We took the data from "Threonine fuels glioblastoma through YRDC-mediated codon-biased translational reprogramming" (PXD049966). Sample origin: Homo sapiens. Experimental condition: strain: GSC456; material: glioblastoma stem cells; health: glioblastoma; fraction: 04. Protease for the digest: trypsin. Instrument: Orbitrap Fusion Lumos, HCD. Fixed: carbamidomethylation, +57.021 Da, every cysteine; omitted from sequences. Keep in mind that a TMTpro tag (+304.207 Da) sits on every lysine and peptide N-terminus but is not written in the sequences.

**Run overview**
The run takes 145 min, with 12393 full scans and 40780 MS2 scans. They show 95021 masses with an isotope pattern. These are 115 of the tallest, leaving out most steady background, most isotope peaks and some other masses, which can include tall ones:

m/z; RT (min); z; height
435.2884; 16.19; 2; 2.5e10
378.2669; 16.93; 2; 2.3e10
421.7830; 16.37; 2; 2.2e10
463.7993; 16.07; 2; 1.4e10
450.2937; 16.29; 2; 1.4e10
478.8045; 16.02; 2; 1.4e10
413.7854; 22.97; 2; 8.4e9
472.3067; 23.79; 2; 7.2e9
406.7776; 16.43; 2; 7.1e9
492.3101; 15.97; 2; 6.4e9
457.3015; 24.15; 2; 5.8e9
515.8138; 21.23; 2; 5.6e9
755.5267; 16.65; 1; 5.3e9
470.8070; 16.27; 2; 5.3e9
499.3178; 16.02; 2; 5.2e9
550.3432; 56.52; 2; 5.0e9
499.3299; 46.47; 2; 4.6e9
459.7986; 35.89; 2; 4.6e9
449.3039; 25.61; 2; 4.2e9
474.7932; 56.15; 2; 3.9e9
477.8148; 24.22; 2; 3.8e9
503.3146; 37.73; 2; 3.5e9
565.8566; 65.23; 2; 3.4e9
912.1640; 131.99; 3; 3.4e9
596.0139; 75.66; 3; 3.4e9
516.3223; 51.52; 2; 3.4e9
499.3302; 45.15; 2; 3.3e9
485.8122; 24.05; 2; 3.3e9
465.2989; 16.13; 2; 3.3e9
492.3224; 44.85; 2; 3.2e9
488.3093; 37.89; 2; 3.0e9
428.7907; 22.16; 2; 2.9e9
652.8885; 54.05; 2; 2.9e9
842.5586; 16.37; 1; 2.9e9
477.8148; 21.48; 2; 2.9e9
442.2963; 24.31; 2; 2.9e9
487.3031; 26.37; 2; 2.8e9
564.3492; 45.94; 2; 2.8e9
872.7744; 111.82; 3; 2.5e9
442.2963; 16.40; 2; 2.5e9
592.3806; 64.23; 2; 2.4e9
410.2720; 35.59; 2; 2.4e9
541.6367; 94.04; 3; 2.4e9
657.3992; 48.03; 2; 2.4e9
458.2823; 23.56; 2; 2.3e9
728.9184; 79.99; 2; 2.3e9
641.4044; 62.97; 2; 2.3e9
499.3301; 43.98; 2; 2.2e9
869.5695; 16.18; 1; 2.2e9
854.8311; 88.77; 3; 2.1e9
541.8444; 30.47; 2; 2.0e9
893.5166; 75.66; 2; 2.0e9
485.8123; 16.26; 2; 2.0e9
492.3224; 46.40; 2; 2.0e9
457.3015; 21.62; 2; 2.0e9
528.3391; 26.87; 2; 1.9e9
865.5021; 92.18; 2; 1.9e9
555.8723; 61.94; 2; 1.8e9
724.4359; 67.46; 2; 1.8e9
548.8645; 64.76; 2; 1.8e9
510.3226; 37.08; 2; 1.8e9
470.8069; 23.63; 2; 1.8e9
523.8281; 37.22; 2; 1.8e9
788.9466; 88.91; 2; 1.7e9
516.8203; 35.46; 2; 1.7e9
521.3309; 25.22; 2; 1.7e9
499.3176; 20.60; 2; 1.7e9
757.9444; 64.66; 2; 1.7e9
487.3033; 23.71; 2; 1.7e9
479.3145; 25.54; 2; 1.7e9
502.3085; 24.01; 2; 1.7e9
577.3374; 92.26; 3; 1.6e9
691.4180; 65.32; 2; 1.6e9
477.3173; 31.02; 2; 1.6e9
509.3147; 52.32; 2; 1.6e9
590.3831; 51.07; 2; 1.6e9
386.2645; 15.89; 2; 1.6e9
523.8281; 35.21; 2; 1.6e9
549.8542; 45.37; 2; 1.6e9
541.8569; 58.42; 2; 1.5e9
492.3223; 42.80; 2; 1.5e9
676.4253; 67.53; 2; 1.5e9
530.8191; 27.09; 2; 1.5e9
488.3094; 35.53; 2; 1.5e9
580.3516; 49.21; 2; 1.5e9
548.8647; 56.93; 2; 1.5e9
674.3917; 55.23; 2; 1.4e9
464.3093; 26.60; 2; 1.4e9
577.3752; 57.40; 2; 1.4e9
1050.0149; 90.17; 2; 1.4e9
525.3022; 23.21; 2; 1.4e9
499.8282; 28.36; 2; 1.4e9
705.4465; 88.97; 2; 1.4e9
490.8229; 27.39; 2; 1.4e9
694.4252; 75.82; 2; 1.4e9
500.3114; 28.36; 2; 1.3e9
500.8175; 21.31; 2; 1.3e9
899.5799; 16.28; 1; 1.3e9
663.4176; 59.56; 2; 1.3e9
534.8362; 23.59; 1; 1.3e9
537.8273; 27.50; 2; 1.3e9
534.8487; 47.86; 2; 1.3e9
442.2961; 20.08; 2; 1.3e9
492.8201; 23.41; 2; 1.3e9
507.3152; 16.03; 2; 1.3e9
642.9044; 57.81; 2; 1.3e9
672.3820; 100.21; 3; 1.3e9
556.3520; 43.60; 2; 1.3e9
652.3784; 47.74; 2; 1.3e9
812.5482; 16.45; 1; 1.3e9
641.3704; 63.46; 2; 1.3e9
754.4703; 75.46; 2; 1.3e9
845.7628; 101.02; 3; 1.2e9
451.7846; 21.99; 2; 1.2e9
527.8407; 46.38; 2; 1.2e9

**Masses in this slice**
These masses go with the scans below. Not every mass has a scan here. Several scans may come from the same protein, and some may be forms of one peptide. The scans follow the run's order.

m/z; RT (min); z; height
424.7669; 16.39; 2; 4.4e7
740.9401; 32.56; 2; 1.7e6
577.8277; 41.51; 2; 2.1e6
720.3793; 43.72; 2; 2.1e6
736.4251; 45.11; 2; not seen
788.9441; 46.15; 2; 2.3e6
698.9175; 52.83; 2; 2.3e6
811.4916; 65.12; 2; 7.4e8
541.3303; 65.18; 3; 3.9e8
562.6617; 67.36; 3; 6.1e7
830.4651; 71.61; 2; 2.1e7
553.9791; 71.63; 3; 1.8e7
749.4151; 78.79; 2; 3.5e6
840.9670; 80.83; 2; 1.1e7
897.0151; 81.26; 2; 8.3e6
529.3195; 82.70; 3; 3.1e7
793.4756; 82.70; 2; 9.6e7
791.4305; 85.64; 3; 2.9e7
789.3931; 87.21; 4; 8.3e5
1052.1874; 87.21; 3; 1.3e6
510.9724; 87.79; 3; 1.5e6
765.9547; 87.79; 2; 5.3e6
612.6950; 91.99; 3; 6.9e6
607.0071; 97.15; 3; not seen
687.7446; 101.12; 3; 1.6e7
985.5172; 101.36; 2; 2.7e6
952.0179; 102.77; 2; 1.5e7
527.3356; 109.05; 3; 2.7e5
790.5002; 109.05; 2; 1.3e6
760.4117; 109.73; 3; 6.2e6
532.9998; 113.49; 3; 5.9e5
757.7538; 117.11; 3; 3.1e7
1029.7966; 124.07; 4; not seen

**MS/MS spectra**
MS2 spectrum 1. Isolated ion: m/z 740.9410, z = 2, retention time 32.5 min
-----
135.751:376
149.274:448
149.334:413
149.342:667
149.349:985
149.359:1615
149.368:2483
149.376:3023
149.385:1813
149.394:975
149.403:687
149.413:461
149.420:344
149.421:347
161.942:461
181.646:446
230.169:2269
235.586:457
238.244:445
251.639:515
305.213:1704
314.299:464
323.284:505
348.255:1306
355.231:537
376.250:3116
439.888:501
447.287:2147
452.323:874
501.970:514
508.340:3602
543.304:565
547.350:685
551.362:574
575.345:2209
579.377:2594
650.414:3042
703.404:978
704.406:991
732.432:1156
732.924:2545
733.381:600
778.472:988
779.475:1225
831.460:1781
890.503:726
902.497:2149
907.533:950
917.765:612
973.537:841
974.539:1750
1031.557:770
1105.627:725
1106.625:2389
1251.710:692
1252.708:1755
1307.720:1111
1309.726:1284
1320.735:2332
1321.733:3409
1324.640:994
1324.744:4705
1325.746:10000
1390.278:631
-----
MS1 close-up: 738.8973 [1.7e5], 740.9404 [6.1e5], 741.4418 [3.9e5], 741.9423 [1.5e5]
Matches:
#1 AAQQQAAGK (very high)
Peaks accounted for: 508.340: y2 +GK; 579.377: y3 +A; 650.414: y4 +A; 778.472: y5 +Q; 1105.627: y8 +AQQ; 376.250: b1 +A; 447.287: b2 +A; 575.345: b3 +Q; 703.404: b4 +Q; 831.460: b5 +Q; 902.497: b6 +A; 973.537: b7 +A; 348.255: a1; 547.350: a3; 305.213: intact tag

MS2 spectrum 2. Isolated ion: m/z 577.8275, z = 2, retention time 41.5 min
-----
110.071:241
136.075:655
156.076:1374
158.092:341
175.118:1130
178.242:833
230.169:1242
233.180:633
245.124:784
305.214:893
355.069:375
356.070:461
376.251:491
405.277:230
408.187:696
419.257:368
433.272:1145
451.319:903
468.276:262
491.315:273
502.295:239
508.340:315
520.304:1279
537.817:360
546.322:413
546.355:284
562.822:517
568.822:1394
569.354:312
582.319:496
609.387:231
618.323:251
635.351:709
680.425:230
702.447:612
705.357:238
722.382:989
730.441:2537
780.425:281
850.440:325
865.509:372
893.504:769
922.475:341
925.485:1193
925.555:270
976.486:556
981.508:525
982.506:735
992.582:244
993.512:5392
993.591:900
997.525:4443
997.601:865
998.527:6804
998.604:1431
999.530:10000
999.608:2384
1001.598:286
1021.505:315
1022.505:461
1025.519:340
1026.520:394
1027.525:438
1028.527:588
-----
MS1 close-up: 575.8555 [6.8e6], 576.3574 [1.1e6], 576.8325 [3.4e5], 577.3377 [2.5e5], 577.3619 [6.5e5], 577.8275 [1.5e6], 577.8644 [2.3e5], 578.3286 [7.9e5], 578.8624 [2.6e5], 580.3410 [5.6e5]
Matches:
#1 QSPLYSR (high)
Peaks accounted for: 175.118: y1 +R; 635.351: y5; 722.382: y6 +S; 433.272: b1 +Q; 520.304: b2 +S; 730.441: b4 +PL; 893.504: b5 +Y; 158.092: y1-NH3; 245.124: y2-NH3; 408.187: y3-NH3; 618.323: y5-NH3; 705.357: y6-NH3; 502.295: b2-H2O; 405.277: a1; 702.447: a4; 865.509: a5; 568.822: parent-H2O^2; 136.075: immonium Y; 305.214: intact tag

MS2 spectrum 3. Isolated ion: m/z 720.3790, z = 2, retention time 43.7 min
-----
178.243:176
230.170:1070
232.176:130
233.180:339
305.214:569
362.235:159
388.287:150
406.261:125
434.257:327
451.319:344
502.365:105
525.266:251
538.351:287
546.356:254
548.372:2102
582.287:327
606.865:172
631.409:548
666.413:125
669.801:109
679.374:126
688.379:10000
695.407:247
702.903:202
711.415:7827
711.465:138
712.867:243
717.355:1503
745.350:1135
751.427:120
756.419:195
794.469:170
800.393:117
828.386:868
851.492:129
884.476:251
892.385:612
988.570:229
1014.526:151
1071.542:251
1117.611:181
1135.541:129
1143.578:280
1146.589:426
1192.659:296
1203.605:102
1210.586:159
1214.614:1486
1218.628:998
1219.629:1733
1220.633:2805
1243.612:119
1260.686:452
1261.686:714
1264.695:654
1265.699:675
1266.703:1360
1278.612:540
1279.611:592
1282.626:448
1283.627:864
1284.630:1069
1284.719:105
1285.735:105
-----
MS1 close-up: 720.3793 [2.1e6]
Matches:
#1 GM[Dioxidation]GYM[Oxidation]PK (low)
Peaks accounted for: 451.319: y1 +K; 548.372: y2 +P; 695.407: y3 +M[Oxidation]; 362.235: b1 +G; 525.266: b2 +M[Dioxidation]; 582.287: b3 +G; 745.350: b4 +Y; 892.385: b5 +M[Oxidation]; 631.409: y3-CH4SO; 794.469: y4-CH4SO; 851.492: y5-CH4SO; 1014.526: y6-CH4SO; 828.386: b5-CH4SO; 717.355: a4; 688.379: parent-CH4SO^2; 305.214: intact tag

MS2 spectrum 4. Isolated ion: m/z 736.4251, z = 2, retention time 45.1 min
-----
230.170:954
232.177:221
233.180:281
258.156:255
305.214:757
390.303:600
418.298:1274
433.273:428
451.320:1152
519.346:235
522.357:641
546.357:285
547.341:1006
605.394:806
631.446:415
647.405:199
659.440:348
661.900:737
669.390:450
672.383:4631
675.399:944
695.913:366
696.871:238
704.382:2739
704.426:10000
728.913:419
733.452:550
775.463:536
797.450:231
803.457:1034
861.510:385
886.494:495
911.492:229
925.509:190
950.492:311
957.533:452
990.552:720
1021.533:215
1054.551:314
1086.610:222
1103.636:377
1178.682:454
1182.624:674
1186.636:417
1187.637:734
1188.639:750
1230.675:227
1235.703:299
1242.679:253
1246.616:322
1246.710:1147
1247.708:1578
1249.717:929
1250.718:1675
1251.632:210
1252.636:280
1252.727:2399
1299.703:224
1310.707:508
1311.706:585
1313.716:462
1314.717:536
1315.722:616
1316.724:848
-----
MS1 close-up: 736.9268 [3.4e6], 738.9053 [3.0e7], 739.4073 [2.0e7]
Matches:
#1 LEQQM[Oxidation]AK (very high)
Peaks accounted for: 451.320: y1 +K; 522.357: y2 +A; 669.390: y3 +M[Oxidation]; 797.450: y4 +Q; 925.509: y5 +Q; 1054.551: y6 +E; 418.298: b1 +L; 547.341: b2 +E; 675.399: b3 +Q; 803.457: b4 +Q; 950.492: b5 +M[Oxidation]; 1021.533: b6 +A; 605.394: y3-CH4SO; 733.452: y4-CH4SO; 861.510: y5-CH4SO; 990.552: y6-CH4SO; 886.494: b5-CH4SO; 957.533: b6-CH4SO; 390.303: a1; 519.346: a2; 647.405: a3; 775.463: a4; 704.426: parent-CH4SO^2; 305.214: intact tag

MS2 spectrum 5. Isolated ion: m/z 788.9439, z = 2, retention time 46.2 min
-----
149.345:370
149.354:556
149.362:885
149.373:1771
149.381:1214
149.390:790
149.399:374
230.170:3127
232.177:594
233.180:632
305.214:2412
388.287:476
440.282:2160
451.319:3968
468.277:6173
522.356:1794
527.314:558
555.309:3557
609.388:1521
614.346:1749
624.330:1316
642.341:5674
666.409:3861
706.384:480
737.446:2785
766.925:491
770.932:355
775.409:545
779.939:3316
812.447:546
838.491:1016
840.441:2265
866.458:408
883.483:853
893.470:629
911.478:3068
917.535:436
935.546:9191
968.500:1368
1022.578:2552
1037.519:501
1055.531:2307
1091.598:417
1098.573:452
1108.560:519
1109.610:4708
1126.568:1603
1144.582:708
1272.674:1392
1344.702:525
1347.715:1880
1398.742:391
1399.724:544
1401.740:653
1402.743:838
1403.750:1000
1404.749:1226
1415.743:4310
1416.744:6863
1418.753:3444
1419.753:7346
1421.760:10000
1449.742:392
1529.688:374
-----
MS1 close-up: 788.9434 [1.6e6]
Matches:
#1 YSSPTAGSAK (very high)
Peaks accounted for: 451.319: y1 +K; 522.356: y2 +A; 609.388: y3 +S; 666.409: y4 +G; 737.446: y5 +A; 838.491: y6 +T; 935.546: y7 +P; 1022.578: y8 +S; 1109.610: y9 +S; 468.277: b1 +Y; 555.309: b2 +S; 642.341: b3 +S; 840.441: b5 +PT; 911.478: b6 +A; 968.500: b7 +G; 1055.531: b8 +S; 1126.568: b9 +A; 917.535: y7-H2O; 1091.598: y9-H2O; 624.330: b3-H2O; 893.470: b6-H2O; 1037.519: b8-H2O; 1108.560: b9-H2O; 440.282: a1; 527.314: a2; 614.346: a3; 812.447: a5; 883.483: a6; 1098.573: a9; 779.939: parent-H2O^2; 305.214: intact tag

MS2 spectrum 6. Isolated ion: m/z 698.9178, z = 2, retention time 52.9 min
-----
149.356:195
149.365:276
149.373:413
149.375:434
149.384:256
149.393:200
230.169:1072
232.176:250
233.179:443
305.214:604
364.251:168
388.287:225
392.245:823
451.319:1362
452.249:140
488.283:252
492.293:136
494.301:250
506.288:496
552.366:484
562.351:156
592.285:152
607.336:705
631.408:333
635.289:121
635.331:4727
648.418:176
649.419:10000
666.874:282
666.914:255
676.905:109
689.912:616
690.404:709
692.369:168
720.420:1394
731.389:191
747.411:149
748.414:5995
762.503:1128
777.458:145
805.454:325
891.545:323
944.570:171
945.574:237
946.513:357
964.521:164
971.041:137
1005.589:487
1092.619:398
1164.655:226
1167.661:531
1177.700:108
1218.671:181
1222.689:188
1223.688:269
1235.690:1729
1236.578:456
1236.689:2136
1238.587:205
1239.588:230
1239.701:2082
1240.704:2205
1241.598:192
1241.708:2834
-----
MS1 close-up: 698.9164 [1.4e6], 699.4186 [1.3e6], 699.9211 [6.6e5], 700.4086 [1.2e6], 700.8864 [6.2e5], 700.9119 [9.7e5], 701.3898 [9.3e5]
Matches:
#1 SNEIPTK (very high)
Peaks accounted for: 451.319: y1 +K; 552.366: y2 +T; 649.419: y3 +P; 762.503: y4 +I; 891.545: y5 +E; 1005.589: y6 +N; 392.245: b1 +S; 506.288: b2 +N; 635.331: b3 +E; 748.414: b4 +I; 946.513: b6 +PT; 631.408: y3-H2O; 488.283: b2-H2O; 731.389: b4-NH3; 364.251: a1; 607.336: a3; 720.420: a4; 689.912: parent-H2O^2; 690.404: parent-NH3^2; 305.214: intact tag

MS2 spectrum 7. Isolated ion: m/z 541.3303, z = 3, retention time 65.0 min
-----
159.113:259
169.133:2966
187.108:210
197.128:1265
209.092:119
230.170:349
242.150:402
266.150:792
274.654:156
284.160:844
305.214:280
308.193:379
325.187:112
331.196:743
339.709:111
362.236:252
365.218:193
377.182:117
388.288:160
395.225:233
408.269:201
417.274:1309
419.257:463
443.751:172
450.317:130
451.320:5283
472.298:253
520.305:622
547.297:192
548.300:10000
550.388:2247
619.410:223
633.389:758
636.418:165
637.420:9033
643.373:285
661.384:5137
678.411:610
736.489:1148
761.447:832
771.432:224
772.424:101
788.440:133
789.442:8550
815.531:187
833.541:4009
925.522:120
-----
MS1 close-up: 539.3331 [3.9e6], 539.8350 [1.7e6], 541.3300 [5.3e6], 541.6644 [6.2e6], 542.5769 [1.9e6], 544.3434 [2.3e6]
Matches:
#1 GGEIQPVSVK (very high)
Peaks accounted for: 451.320: y1 +K; 550.388: y2 +V; 637.420: y3 +S; 736.489: y4 +V; 833.541: y5 +P; 417.274: y5^2; 362.236: b1 +G; 419.257: b2 +G; 548.300: b3 +E; 661.384: b4 +I; 789.442: b5 +Q; 619.410: y3-H2O; 815.531: y5-H2O; 408.269: y5-H2O^2; 472.298: y6-H2O^2; 643.373: b4-H2O; 771.432: b5-H2O; 520.305: a3; 633.389: a4; 761.447: a5; 159.113: internal VS-CO; 169.133: internal PV-CO; 187.108: internal VS; 197.128: internal PV; 242.150: internal IQ; 266.150: internal PVS-H2O; 284.160: internal PVS; 325.187: internal QPV; 305.214: intact tag

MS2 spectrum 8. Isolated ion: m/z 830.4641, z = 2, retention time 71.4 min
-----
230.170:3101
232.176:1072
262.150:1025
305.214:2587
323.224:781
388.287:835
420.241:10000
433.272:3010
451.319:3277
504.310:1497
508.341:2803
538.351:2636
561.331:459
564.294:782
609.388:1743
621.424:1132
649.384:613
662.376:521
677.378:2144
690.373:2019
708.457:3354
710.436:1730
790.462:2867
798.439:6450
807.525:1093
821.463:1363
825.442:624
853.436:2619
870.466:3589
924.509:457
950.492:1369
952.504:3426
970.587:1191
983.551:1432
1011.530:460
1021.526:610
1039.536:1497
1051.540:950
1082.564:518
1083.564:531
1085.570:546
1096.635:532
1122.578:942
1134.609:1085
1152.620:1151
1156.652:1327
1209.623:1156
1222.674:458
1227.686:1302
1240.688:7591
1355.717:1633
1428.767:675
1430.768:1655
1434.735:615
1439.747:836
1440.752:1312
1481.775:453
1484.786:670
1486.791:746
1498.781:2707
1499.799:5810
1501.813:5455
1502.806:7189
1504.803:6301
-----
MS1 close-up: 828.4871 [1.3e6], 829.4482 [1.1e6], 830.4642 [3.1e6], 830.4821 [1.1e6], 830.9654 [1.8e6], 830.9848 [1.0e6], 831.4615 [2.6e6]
Matches:
#1 N[Deamidated]GSLICTASK (very high)
Peaks accounted for: 451.319: y1 +K; 538.351: y2 +S; 609.388: y3 +A; 710.436: y4 +T; 870.466: y5 +C; 983.551: y6 +I; 1096.635: y7 +L; 1240.688: y9 +GS; 420.241: b1 +N[Deamidated]; 564.294: b3 +GS; 677.378: b4 +L; 790.462: b5 +I; 950.492: b6 +C; 1051.540: b7 +T; 1122.578: b8 +A; 853.436: y5-NH3; 1222.674: y9-H2O; 649.384: a4; 821.463: parent-H2O^2; 305.214: intact tag

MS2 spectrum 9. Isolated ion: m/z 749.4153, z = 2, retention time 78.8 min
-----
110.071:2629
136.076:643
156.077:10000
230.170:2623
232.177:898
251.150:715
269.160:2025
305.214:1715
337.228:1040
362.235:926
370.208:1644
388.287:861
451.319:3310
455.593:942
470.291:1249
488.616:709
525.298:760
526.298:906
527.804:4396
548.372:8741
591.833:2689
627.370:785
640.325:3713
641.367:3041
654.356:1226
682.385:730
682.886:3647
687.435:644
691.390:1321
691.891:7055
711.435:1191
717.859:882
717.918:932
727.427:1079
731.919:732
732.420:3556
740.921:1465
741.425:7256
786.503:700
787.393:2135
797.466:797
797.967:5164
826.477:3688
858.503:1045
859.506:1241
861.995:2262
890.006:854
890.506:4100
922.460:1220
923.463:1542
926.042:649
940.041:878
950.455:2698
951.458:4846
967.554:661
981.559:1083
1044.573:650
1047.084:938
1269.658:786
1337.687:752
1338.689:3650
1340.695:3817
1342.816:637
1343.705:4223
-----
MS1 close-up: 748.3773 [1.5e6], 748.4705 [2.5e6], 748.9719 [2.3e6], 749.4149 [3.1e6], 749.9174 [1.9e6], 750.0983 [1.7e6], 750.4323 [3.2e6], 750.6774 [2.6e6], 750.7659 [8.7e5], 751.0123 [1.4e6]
Matches:
#1 GYDFYPK (very high)
Peaks accounted for: 451.319: y1 +K; 548.372: y2 +P; 711.435: y3 +Y; 858.503: y4 +F; 362.235: b1 +G; 525.298: b2 +Y; 640.325: b3 +D; 787.393: b4 +F; 950.455: b5 +Y; 922.460: a5; 136.076: immonium Y; 305.214: intact tag

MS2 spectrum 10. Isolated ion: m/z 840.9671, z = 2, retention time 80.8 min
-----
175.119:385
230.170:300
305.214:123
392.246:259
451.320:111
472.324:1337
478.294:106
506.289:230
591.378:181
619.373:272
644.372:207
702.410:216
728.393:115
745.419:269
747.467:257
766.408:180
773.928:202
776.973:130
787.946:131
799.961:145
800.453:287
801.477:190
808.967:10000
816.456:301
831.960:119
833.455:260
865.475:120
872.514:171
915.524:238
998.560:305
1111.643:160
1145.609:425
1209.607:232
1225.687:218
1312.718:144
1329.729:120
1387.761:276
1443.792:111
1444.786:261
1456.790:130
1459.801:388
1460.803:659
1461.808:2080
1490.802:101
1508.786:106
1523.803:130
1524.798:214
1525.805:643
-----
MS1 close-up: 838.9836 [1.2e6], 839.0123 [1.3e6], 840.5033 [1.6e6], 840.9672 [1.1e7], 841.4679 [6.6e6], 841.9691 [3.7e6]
Matches:
#1 SNLM[Oxidation]VATGDLAIR (very high)
Peaks accounted for: 175.119: y1 +R; 472.324: y4 +LAI; 644.372: y6 +GD; 745.419: y7 +T; 816.456: y8 +A; 915.524: y9 +V; 392.246: b1 +S; 506.289: b2 +N; 619.373: b3 +L; 766.408: b4 +M[Oxidation]; 865.475: b5 +V; 1209.607: b9; 728.393: y7-NH3; 998.560: y10-CH4SO; 1111.643: y11-CH4SO; 1225.687: y12-CH4SO; 702.410: b4-CH4SO; 801.477: b5-CH4SO; 872.514: b6-CH4SO; 1145.609: b9-CH4SO; 1329.729: b11-CH4SO; 478.294: a2; 591.378: a3; 808.967: parent-CH4SO^2; 831.960: parent-H2O^2; 305.214: intact tag

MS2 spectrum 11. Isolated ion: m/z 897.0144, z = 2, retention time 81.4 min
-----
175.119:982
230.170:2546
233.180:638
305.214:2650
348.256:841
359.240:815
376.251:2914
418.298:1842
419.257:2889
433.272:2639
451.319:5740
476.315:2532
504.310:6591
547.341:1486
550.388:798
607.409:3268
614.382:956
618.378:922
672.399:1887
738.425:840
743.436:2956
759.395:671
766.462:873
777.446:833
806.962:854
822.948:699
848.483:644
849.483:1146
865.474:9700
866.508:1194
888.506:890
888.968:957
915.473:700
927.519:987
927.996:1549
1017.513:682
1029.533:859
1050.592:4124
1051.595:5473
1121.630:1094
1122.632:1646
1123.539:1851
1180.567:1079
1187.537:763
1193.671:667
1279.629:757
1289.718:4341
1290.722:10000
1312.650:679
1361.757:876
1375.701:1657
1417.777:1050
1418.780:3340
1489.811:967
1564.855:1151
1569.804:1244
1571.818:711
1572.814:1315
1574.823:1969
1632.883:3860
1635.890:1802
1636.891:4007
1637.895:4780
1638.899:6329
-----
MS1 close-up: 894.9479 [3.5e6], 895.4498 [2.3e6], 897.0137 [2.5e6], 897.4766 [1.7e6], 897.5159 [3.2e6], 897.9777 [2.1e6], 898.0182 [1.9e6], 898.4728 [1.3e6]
Matches:
#1 AGAPAAPSPPALELAR (very high)
Peaks accounted for: 175.119: y1 +R; 359.240: y3 +LA; 866.508: y8; 1050.592: y10 +PS; 1289.718: y13 +PAA; 1417.777: y15 +GA; 376.251: b1 +A; 433.272: b2 +G; 504.310: b3 +A; 672.399: b5 +PA; 743.436: b6 +A; 927.519: b8 +PS; 1121.630: b10 +PP; 849.483: y8-NH3; 348.256: a1; 476.315: a3; 888.506: parent-NH3^2; 305.214: intact tag
Probable co-eluting peptide: LEAM[Oxidation]CFDGVK, 2+, precursor 897.47. Ions: 451.319: y1; 547.341: b2; 550.388: y2; 607.409: y3; 618.378: b3; 1029.533: y6; 1187.537: b7

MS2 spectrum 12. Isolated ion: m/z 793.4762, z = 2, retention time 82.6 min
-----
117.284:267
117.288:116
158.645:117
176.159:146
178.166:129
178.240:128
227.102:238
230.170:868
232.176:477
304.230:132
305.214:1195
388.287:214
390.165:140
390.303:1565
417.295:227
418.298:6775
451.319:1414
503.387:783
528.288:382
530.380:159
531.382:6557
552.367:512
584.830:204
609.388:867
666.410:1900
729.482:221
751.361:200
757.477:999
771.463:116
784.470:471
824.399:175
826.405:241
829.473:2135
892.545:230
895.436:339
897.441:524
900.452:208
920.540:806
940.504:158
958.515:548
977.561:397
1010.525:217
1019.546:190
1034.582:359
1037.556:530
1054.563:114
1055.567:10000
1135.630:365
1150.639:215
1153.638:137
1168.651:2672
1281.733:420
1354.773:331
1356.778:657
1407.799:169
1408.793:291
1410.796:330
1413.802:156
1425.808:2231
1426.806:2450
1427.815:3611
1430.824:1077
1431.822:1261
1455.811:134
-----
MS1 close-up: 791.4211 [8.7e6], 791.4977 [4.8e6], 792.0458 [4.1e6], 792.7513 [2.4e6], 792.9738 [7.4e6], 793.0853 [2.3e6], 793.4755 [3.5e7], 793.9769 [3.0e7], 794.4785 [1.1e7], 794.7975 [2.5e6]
Matches:
#1 LLPEYGGTK (very high)
Peaks accounted for: 451.319: y1 +K; 552.367: y2 +T; 609.388: y3 +G; 666.410: y4 +G; 829.473: y5 +Y; 958.515: y6 +E; 1055.567: y7 +P; 528.288: y7^2; 1168.651: y8 +L; 584.830: y8^2; 418.298: b1 +L; 531.382: b2 +L; 757.477: b4 +PE; 920.540: b5 +Y; 977.561: b6 +G; 1034.582: b7 +G; 1135.630: b8 +T; 940.504: y6-H2O; 1037.556: y7-H2O; 1150.639: y8-H2O; 390.303: a1; 503.387: a2; 729.482: a4; 892.545: a5; 784.470: parent-H2O^2; 227.102: internal PE; 390.165: internal PEY; 305.214: intact tag

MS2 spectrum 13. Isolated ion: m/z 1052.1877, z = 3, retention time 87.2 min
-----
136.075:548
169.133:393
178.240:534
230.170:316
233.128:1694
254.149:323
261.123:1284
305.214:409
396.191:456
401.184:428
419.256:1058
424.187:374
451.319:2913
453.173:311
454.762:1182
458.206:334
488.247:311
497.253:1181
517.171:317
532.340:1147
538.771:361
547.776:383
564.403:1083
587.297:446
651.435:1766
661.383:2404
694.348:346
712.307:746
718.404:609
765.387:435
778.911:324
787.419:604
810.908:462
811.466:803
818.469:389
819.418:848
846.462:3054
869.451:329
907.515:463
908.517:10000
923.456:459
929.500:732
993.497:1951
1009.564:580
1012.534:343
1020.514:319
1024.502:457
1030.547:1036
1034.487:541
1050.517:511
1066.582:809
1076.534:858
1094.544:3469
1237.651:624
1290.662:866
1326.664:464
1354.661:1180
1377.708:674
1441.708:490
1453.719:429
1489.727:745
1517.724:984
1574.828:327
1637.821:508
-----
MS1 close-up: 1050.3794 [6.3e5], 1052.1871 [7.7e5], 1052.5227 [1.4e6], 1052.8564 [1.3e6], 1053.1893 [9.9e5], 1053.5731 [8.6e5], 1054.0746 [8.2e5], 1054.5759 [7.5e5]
Matches:
#1 NIEGQM[Oxidation]TPYYPVGM[Oxidation]GNGTPCSLK (very high)
Peaks accounted for: 451.319: y1 +K; 564.403: y2 +L; 651.435: y3 +S; 811.466: y4 +C; 908.517: y5 +P; 454.762: y5^2; 1009.564: y6 +T; 1066.582: y7 +G; 1237.651: y9 +GN; 1441.708: y11 +GM[Oxidation]; 1637.821: y13 +PV; 819.418: y13^2; 419.256: b1 +N; 532.340: b2 +I; 661.383: b3 +E; 718.404: b4 +G; 846.462: b5 +Q; 993.497: b6 +M[Oxidation]; 1094.544: b7 +T; 1354.661: b9 +PY; 1517.724: b10 +Y; 1377.708: y11-CH4SO; 787.419: y13-CH4SO^2; 810.908: y13-NH3^2; 929.500: b6-CH4SO; 1030.547: b7-CH4SO; 1076.534: b7-H2O; 1290.662: b9-CH4SO; 1453.719: b10-CH4SO; 818.469: a5; 1326.664: a9; 1489.727: a10; 233.128: internal PY-CO; 254.149: internal PVG; 261.123: internal PY; 401.184: internal PVGM[Oxidation]; 424.187: internal PYY; 458.206: internal PCSL; 136.075: immonium Y; 305.214: intact tag

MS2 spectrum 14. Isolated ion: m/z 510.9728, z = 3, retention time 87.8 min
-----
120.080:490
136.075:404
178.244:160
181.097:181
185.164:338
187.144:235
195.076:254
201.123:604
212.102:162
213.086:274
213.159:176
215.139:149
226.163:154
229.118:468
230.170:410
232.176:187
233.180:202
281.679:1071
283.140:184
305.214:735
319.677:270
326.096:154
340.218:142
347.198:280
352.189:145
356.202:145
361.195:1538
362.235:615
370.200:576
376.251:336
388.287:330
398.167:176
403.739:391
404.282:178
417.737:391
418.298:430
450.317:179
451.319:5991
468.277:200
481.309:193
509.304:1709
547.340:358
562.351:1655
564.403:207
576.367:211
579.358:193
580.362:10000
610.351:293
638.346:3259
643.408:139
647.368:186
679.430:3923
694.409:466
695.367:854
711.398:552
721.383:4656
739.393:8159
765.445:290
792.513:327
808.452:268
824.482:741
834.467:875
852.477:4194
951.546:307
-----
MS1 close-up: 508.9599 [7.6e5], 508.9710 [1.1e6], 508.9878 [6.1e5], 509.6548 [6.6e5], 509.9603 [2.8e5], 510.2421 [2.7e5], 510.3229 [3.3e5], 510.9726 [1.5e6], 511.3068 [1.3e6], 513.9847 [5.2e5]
Matches:
#1 GFETLVEK (very high)
Peaks accounted for: 451.319: y1 +K; 226.163: y1^2; 580.362: y2 +E; 679.430: y3 +V; 340.218: y3^2; 792.513: y4 +L; 362.235: b1 +G; 509.304: b2 +F; 638.346: b3 +E; 739.393: b4 +T; 852.477: b5 +L; 951.546: b6 +V; 562.351: y2-H2O; 281.679: y2-H2O^2; 721.383: b4-H2O; 834.467: b5-H2O; 481.309: a2; 610.351: a3; 711.398: a4; 824.482: a5; 185.164: internal LV-CO; 187.144: internal TL-CO; 201.123: internal VE-CO; 213.159: internal LV; 215.139: internal TL; 229.118: internal VE; 120.080: immonium F; 305.214: intact tag

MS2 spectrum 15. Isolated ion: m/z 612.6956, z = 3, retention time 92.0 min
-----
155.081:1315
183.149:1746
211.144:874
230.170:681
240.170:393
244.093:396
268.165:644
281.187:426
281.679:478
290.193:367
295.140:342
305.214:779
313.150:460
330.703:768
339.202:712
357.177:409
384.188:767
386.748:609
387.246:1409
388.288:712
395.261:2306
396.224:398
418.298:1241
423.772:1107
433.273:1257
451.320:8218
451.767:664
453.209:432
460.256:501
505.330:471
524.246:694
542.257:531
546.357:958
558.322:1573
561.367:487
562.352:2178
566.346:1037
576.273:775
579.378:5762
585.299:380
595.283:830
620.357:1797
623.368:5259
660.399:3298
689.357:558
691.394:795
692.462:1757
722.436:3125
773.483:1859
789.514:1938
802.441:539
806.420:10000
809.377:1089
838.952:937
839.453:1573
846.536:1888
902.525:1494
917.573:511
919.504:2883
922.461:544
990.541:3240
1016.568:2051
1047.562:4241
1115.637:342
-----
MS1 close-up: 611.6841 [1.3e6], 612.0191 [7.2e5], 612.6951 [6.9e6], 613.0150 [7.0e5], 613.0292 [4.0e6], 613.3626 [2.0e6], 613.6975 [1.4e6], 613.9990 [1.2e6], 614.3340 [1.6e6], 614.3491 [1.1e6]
Matches:
#1 LSDADLAGPLQK (very high)
Peaks accounted for: 451.320: y1 +K; 579.378: y2 +Q; 290.193: y2^2; 692.462: y3 +L; 789.514: y4 +P; 395.261: y4^2; 846.536: y5 +G; 423.772: y5^2; 917.573: y6 +A; 418.298: b1 +L; 505.330: b2 +S; 620.357: b3 +D; 691.394: b4 +A; 806.420: b5 +D; 919.504: b6 +L; 990.541: b7 +A; 1047.562: b8 +G; 561.367: y2-H2O; 562.352: y2-NH3; 281.679: y2-NH3^2; 386.748: y4-NH3^2; 155.081: internal GP; 183.149: internal PL-CO; 211.144: internal PL; 268.165: internal GPL; 339.202: internal PLQ; 357.177: internal DLAG; 396.224: internal GPLQ; 305.214: intact tag

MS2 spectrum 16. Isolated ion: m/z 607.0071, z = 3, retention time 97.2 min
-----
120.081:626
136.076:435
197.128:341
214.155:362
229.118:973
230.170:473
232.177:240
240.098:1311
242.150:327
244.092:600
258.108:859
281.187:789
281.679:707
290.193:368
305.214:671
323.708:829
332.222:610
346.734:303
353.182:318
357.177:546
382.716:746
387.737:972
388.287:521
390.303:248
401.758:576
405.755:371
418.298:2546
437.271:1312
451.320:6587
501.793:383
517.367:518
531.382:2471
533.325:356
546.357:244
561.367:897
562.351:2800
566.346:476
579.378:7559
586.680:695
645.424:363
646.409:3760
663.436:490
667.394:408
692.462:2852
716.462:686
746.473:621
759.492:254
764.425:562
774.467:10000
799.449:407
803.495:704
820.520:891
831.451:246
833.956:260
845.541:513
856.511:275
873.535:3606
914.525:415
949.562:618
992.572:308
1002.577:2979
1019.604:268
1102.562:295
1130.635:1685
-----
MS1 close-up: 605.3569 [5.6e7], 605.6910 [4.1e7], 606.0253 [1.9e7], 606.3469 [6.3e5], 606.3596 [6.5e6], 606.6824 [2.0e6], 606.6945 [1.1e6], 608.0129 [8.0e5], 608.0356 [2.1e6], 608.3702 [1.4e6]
Matches: none found

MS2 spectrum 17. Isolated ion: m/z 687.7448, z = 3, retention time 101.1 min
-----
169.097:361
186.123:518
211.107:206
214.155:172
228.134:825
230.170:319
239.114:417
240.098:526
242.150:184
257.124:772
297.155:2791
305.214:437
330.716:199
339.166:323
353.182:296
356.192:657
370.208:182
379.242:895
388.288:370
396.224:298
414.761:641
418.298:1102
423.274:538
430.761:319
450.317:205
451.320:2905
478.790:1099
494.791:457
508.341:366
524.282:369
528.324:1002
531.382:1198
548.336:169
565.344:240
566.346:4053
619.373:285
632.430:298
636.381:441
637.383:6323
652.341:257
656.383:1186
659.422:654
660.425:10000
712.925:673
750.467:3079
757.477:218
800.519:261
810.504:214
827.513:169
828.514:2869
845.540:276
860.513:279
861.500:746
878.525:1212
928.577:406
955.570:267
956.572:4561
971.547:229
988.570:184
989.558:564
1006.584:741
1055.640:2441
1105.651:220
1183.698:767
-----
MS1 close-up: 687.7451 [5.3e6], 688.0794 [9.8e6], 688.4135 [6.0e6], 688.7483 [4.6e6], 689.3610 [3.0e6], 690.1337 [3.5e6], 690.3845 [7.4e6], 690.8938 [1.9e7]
Matches:
#1 LLEPAQVQQLADK (very high)
Peaks accounted for: 451.320: y1 +K; 566.346: y2 +D; 637.383: y3 +A; 750.467: y4 +L; 878.525: y5 +Q; 1006.584: y6 +Q; 1105.651: y7 +V; 418.298: b1 +L; 531.382: b2 +L; 660.425: b3 +E; 757.477: b4 +P; 828.514: b5 +A; 956.572: b6 +Q; 1055.640: b7 +V; 1183.698: b8 +Q; 548.336: y2-H2O; 619.373: y3-H2O; 860.513: y5-H2O; 861.500: y5-NH3; 430.761: y5-H2O^2; 988.570: y6-H2O; 989.558: y6-NH3; 494.791: y6-H2O^2; 810.504: b5-H2O; 632.430: a3; 800.519: a5; 928.577: a6; 169.097: internal PA; 214.155: internal QL-CO; 228.134: internal QV; 242.150: internal QL; 257.124: internal QQ; 297.155: internal PAQ; 356.192: internal QVQ; 370.208: internal QQL; 396.224: internal PAQV; 524.282: internal PAQVQ; 652.341: internal PAQVQQ; 305.214: intact tag

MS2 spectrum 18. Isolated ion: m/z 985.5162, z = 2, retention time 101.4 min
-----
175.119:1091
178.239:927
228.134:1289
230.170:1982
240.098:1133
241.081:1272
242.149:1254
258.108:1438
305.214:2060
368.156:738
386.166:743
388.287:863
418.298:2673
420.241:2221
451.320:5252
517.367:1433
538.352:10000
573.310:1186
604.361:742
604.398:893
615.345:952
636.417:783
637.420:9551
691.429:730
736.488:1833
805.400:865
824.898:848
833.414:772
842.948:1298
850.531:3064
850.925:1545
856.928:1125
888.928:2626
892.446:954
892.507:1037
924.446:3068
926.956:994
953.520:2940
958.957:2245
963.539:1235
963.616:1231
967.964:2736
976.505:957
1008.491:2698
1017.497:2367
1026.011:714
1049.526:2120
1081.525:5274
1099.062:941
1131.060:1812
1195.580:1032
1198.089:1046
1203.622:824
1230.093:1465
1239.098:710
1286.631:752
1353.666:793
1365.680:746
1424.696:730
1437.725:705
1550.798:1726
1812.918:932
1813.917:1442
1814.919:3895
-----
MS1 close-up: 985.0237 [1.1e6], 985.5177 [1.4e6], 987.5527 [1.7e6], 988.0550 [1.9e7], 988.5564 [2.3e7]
Matches:
#1 DLAYCVSQ[Deamidated]LPLTER (moderate)
Peaks accounted for: 175.119: y1 +R; 615.345: y5; 1550.798: y13; 420.241: b1 +D; 604.361: b3 +LA; 976.505: parent-H2O^2; 305.214: intact tag

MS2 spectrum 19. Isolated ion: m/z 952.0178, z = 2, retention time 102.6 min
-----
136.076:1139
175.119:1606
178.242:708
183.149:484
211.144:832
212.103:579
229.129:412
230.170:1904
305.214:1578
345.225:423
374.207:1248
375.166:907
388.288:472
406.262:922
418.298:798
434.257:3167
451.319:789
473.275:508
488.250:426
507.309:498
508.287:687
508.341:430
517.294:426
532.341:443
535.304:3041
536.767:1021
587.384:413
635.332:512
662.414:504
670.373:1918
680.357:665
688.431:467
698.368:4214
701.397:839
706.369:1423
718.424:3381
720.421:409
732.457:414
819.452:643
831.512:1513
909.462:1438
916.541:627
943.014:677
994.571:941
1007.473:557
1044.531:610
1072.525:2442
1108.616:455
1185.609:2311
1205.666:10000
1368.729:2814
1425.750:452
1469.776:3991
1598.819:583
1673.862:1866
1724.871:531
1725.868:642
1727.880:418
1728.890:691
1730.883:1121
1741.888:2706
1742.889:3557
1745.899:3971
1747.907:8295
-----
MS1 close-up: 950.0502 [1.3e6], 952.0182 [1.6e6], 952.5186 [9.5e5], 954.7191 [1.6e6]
Matches:
#1 ETYPNYLPLYVAR (very high)
Peaks accounted for: 175.119: y1 +R; 345.225: y3 +VA; 508.287: y4 +Y; 718.424: y6 +PL; 831.512: y7 +L; 994.571: y8 +Y; 1108.616: y9 +N; 1205.666: y10 +P; 1368.729: y11 +Y; 1469.776: y12 +T; 434.257: b1 +E; 535.304: b2 +T; 698.368: b3 +Y; 909.462: b5 +PN; 1072.525: b6 +Y; 1185.609: b7 +L; 229.129: y2-NH3; 701.397: y6-NH3; 517.294: b2-H2O; 680.357: b3-H2O; 406.262: a1; 507.309: a2; 670.373: a3; 1044.531: a6; 943.014: parent-H2O^2; 183.149: internal LP-CO; 211.144: internal LP; 212.103: internal PN; 374.207: internal YLP; 375.166: internal YPN; 473.275: internal PLYV; 488.250: internal PNYL; 136.076: immonium Y; 305.214: intact tag

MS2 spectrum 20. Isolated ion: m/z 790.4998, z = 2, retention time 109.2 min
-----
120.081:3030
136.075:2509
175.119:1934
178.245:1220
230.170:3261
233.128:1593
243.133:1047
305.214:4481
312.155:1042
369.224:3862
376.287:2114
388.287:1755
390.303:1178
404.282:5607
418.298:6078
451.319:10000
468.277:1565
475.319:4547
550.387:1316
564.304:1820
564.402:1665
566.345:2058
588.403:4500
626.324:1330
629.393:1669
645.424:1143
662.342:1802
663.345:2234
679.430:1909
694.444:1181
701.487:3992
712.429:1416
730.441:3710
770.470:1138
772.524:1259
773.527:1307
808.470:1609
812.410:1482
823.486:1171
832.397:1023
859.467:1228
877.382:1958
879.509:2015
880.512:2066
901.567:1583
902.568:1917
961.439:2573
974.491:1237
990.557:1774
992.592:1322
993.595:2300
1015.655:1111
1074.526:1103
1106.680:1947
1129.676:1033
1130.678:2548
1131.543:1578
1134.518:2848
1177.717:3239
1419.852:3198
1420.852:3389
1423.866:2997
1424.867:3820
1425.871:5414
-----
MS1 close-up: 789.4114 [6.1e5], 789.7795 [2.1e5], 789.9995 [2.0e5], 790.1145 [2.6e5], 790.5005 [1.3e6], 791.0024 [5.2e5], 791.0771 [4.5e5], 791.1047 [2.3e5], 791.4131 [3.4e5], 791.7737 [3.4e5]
Matches:
#1 VAILAELDK (very high)
Peaks accounted for: 451.319: y1 +K; 566.345: y2 +D; 679.430: y3 +L; 808.470: y4 +E; 879.509: y5 +A; 992.592: y6 +L; 404.282: b1 +V; 475.319: b2 +A; 588.403: b3 +I; 701.487: b4 +L; 772.524: b5 +A; 901.567: b6 +E; 1129.676: b8 +LD; 376.287: a1; 305.214: intact tag; 880.512: y5 iso1

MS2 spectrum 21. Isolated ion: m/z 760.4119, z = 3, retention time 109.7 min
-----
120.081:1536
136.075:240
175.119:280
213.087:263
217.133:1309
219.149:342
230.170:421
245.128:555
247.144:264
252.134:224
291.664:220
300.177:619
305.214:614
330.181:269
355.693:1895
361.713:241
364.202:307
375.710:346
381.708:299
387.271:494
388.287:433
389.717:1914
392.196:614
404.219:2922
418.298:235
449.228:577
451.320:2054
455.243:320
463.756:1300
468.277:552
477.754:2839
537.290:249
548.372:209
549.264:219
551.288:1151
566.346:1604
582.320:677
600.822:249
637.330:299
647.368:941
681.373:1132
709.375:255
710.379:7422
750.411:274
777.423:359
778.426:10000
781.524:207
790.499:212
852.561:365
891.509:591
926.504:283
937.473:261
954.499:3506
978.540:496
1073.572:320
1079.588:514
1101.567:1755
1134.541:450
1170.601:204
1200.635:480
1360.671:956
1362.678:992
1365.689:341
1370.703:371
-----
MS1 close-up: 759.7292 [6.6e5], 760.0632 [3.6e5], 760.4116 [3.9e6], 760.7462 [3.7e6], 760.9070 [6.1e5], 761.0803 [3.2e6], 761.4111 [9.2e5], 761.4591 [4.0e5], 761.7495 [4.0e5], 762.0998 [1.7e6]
Matches:
#1 YNQPFFVTSLPDDK (very high)
Peaks accounted for: 451.320: y1 +K; 566.346: y2 +D; 681.373: y3 +D; 778.426: y4 +P; 389.717: y4^2; 891.509: y5 +L; 978.540: y6 +S; 1079.588: y7 +T; 468.277: b1 +Y; 582.320: b2 +N; 710.379: b3 +Q; 954.499: b5 +PF; 1101.567: b6 +F; 1200.635: b7 +V; 937.473: b5-NH3; 1370.703: b9-H2O; 926.504: a5; 1073.572: a6; 213.087: internal PD; 217.133: internal PF-CO; 219.149: internal FV-CO; 245.128: internal PF; 247.144: internal FV; 392.196: internal PFF; 120.081: immonium F; 136.075: immonium Y; 305.214: intact tag

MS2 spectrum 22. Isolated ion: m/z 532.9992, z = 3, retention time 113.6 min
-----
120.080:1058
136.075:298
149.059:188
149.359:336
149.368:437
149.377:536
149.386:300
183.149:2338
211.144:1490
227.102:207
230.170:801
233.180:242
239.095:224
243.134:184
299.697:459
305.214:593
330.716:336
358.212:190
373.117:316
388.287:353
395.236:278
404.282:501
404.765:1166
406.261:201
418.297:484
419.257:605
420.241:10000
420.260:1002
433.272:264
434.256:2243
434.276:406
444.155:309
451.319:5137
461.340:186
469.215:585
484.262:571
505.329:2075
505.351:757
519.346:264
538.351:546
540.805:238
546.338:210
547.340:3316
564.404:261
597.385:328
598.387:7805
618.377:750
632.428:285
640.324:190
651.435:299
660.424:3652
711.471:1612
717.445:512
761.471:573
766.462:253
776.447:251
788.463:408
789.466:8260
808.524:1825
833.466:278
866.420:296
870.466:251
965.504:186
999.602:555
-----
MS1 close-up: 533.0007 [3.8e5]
Matches:
#1 ELLEPLFK (very high)
Peaks accounted for: 451.319: y1 +K; 598.387: y2 +F; 299.697: y2^2; 711.471: y3 +L; 808.524: y4 +P; 404.765: y4^2; 434.256: b1 +E; 547.340: b2 +L; 660.424: b3 +L; 789.466: b4 +E; 999.602: b6 +PL; 406.261: a1; 519.346: a2; 632.428: a3; 761.471: a4; 183.149: internal PL-CO; 211.144: internal PL; 227.102: internal EP; 243.134: internal LE; 358.212: internal PLF; 120.080: immonium F; 305.214: intact tag

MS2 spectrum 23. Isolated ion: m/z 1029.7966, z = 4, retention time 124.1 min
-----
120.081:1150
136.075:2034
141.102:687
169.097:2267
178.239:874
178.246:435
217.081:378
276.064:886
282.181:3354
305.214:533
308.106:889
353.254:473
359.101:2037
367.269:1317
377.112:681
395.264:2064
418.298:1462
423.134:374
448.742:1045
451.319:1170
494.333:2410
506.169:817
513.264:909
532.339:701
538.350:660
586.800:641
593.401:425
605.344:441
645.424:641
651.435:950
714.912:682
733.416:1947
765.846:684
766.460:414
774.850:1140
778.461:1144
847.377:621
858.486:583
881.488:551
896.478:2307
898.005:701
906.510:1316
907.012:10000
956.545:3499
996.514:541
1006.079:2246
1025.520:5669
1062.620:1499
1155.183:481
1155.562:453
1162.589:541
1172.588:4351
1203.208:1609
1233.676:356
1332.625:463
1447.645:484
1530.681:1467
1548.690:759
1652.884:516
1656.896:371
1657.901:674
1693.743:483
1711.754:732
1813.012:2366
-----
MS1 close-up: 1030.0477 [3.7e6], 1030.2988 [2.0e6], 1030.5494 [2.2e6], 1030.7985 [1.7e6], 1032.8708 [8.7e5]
Matches:
#1 INSNYEFCDTYPAIIVVPTSVKDDDLSK (very high)
Peaks accounted for: 451.319: y1 +K; 538.350: y2 +S; 651.435: y3 +L; 766.460: y4 +D; 881.488: y5 +D; 996.514: y6 +D; 714.912: y7^2 +K; 858.486: y10^2 +TSV; 1813.012: y11 +P; 907.012: y11^2; 956.545: y12^2 +V; 1006.079: y13^2 +V; 1062.620: y14^2 +I; 1203.208: y17^2 +PAI; 418.298: b1 +I; 532.339: b2 +N; 733.416: b4 +SN; 896.478: b5 +Y; 1025.520: b6 +E; 1172.588: b7 +F; 1332.625: b8 +C; 1447.645: b9 +D; 1548.690: b10 +T; 1711.754: b11 +Y; 898.005: y11-H2O^2; 1155.562: b7-NH3; 1530.681: b10-H2O; 1693.743: b11-H2O; 141.102: internal PA-CO; 169.097: internal PA; 217.081: internal DT; 276.064: internal CD; 282.181: internal PAI; 308.106: internal FC; 359.101: internal CDT-H2O; 377.112: internal CDT; 395.264: internal PAII; 423.134: internal FCD; 494.333: internal PAIIV; 593.401: internal PAIIVV; 120.081: immonium F; 136.075: immonium Y; 305.214: intact tag

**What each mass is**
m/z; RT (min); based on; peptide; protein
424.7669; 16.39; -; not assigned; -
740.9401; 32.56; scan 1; AAQQQAAGK; SYAP1
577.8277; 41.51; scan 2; QSPLYSR; XXYLT1
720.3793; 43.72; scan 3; GM[Dioxidation]GYM[Oxidation]PK (only a guess); CORO1C (or a close relative), if the peptide is right
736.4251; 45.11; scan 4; LEQQM[Oxidation]AK; CORO1C
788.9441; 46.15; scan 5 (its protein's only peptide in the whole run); YSSPTAGSAK; RBL1 (rests on one peptide)
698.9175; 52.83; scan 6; SNEIPTK; ERLEC1
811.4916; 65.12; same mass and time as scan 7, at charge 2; GGEIQPVSVK; HSPE1
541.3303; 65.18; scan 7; GGEIQPVSVK; HSPE1
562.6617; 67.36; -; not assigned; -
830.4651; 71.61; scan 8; N[Deamidated]GSLICTASK; CORO1C
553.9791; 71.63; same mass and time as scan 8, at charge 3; N[Deamidated]GSLICTASK; CORO1C
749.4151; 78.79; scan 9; GYDFYPK; TPP2
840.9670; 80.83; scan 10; SNLM[Oxidation]VATGDLAIR; NCAPD2
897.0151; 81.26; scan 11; AGAPAAPSPPALELAR; XXYLT1
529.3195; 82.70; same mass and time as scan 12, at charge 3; LLPEYGGTK; HSPE1
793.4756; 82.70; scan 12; LLPEYGGTK; HSPE1
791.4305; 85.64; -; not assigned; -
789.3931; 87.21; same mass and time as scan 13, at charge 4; NIEGQM[Oxidation]TPYYPVGM[Oxidation]GNGTPCSLK; ERLEC1
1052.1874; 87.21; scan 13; NIEGQM[Oxidation]TPYYPVGM[Oxidation]GNGTPCSLK; ERLEC1
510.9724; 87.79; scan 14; GFETLVEK; MTMR1
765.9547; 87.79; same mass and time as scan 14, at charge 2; GFETLVEK; MTMR1
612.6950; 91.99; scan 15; LSDADLAGPLQK; NCAPD2
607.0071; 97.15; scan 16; not assigned; -
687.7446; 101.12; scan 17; LLEPAQVQQLADK; XXYLT1
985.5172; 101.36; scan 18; DLAYCVSQ[Deamidated]LPLTER (uncertain); NCAPD2, if the peptide is right
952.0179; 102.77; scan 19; ETYPNYLPLYVAR; TPP2
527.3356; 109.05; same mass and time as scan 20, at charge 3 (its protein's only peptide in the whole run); VAILAELDK; INIP (rests on one peptide)
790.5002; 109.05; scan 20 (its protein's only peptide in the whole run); VAILAELDK; INIP (rests on one peptide)
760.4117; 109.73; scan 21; YNQPFFVTSLPDDK; TPP2
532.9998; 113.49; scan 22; ELLEPLFK; ERLEC1
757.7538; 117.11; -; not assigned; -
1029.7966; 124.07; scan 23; INSNYEFCDTYPAIIVVPTSVKDDDLSK; MTMR1

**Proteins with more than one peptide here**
- Scans 2, 11 and 17: 3 peptides of Xyloside xylosyltransferase 1 (XXYLT1, Q8NBI6). These scans cover residues 60-75 and 302-321 of its 393 residues.
- Scans 4 and 8: 2 peptides of Coronin-1C (CORO1C, Q9ULV4). These scans cover residues 185-194 and 465-471 of its 474 residues. Scan 3 may belong here too.
- Scans 6, 13 and 22: 3 peptides of Endoplasmic reticulum lectin 1 (ERLEC1, Q96DZ1). These scans cover residues 102-109 and 173-202 of its 483 residues.
- Scans 7 and 12: 2 peptides of 10 kDa heat shock protein, mitochondrial (HSPE1, P61604). These scans cover residues 57-66 and 72-80 of its 102 residues.
- Scans 9, 19 and 21: 3 peptides of Tripeptidyl-peptidase 2 (TPP2, P29144). These scans cover residues 117-123, 945-958 and 1047-1059 of its 1249 residues.
- Scans 10 and 15: 2 peptides of Condensin complex subunit 1 (NCAPD2, Q15021). These scans cover residues 441-452 and 1073-1085 of its 1401 residues. Scan 18 may belong here too.
- Scans 14 and 23: 2 peptides of Phosphatidylinositol-3-phosphate phosphatase MTMR1 (MTMR1, Q13613). These scans cover residues 251-278 and 465-472 of its 665 residues.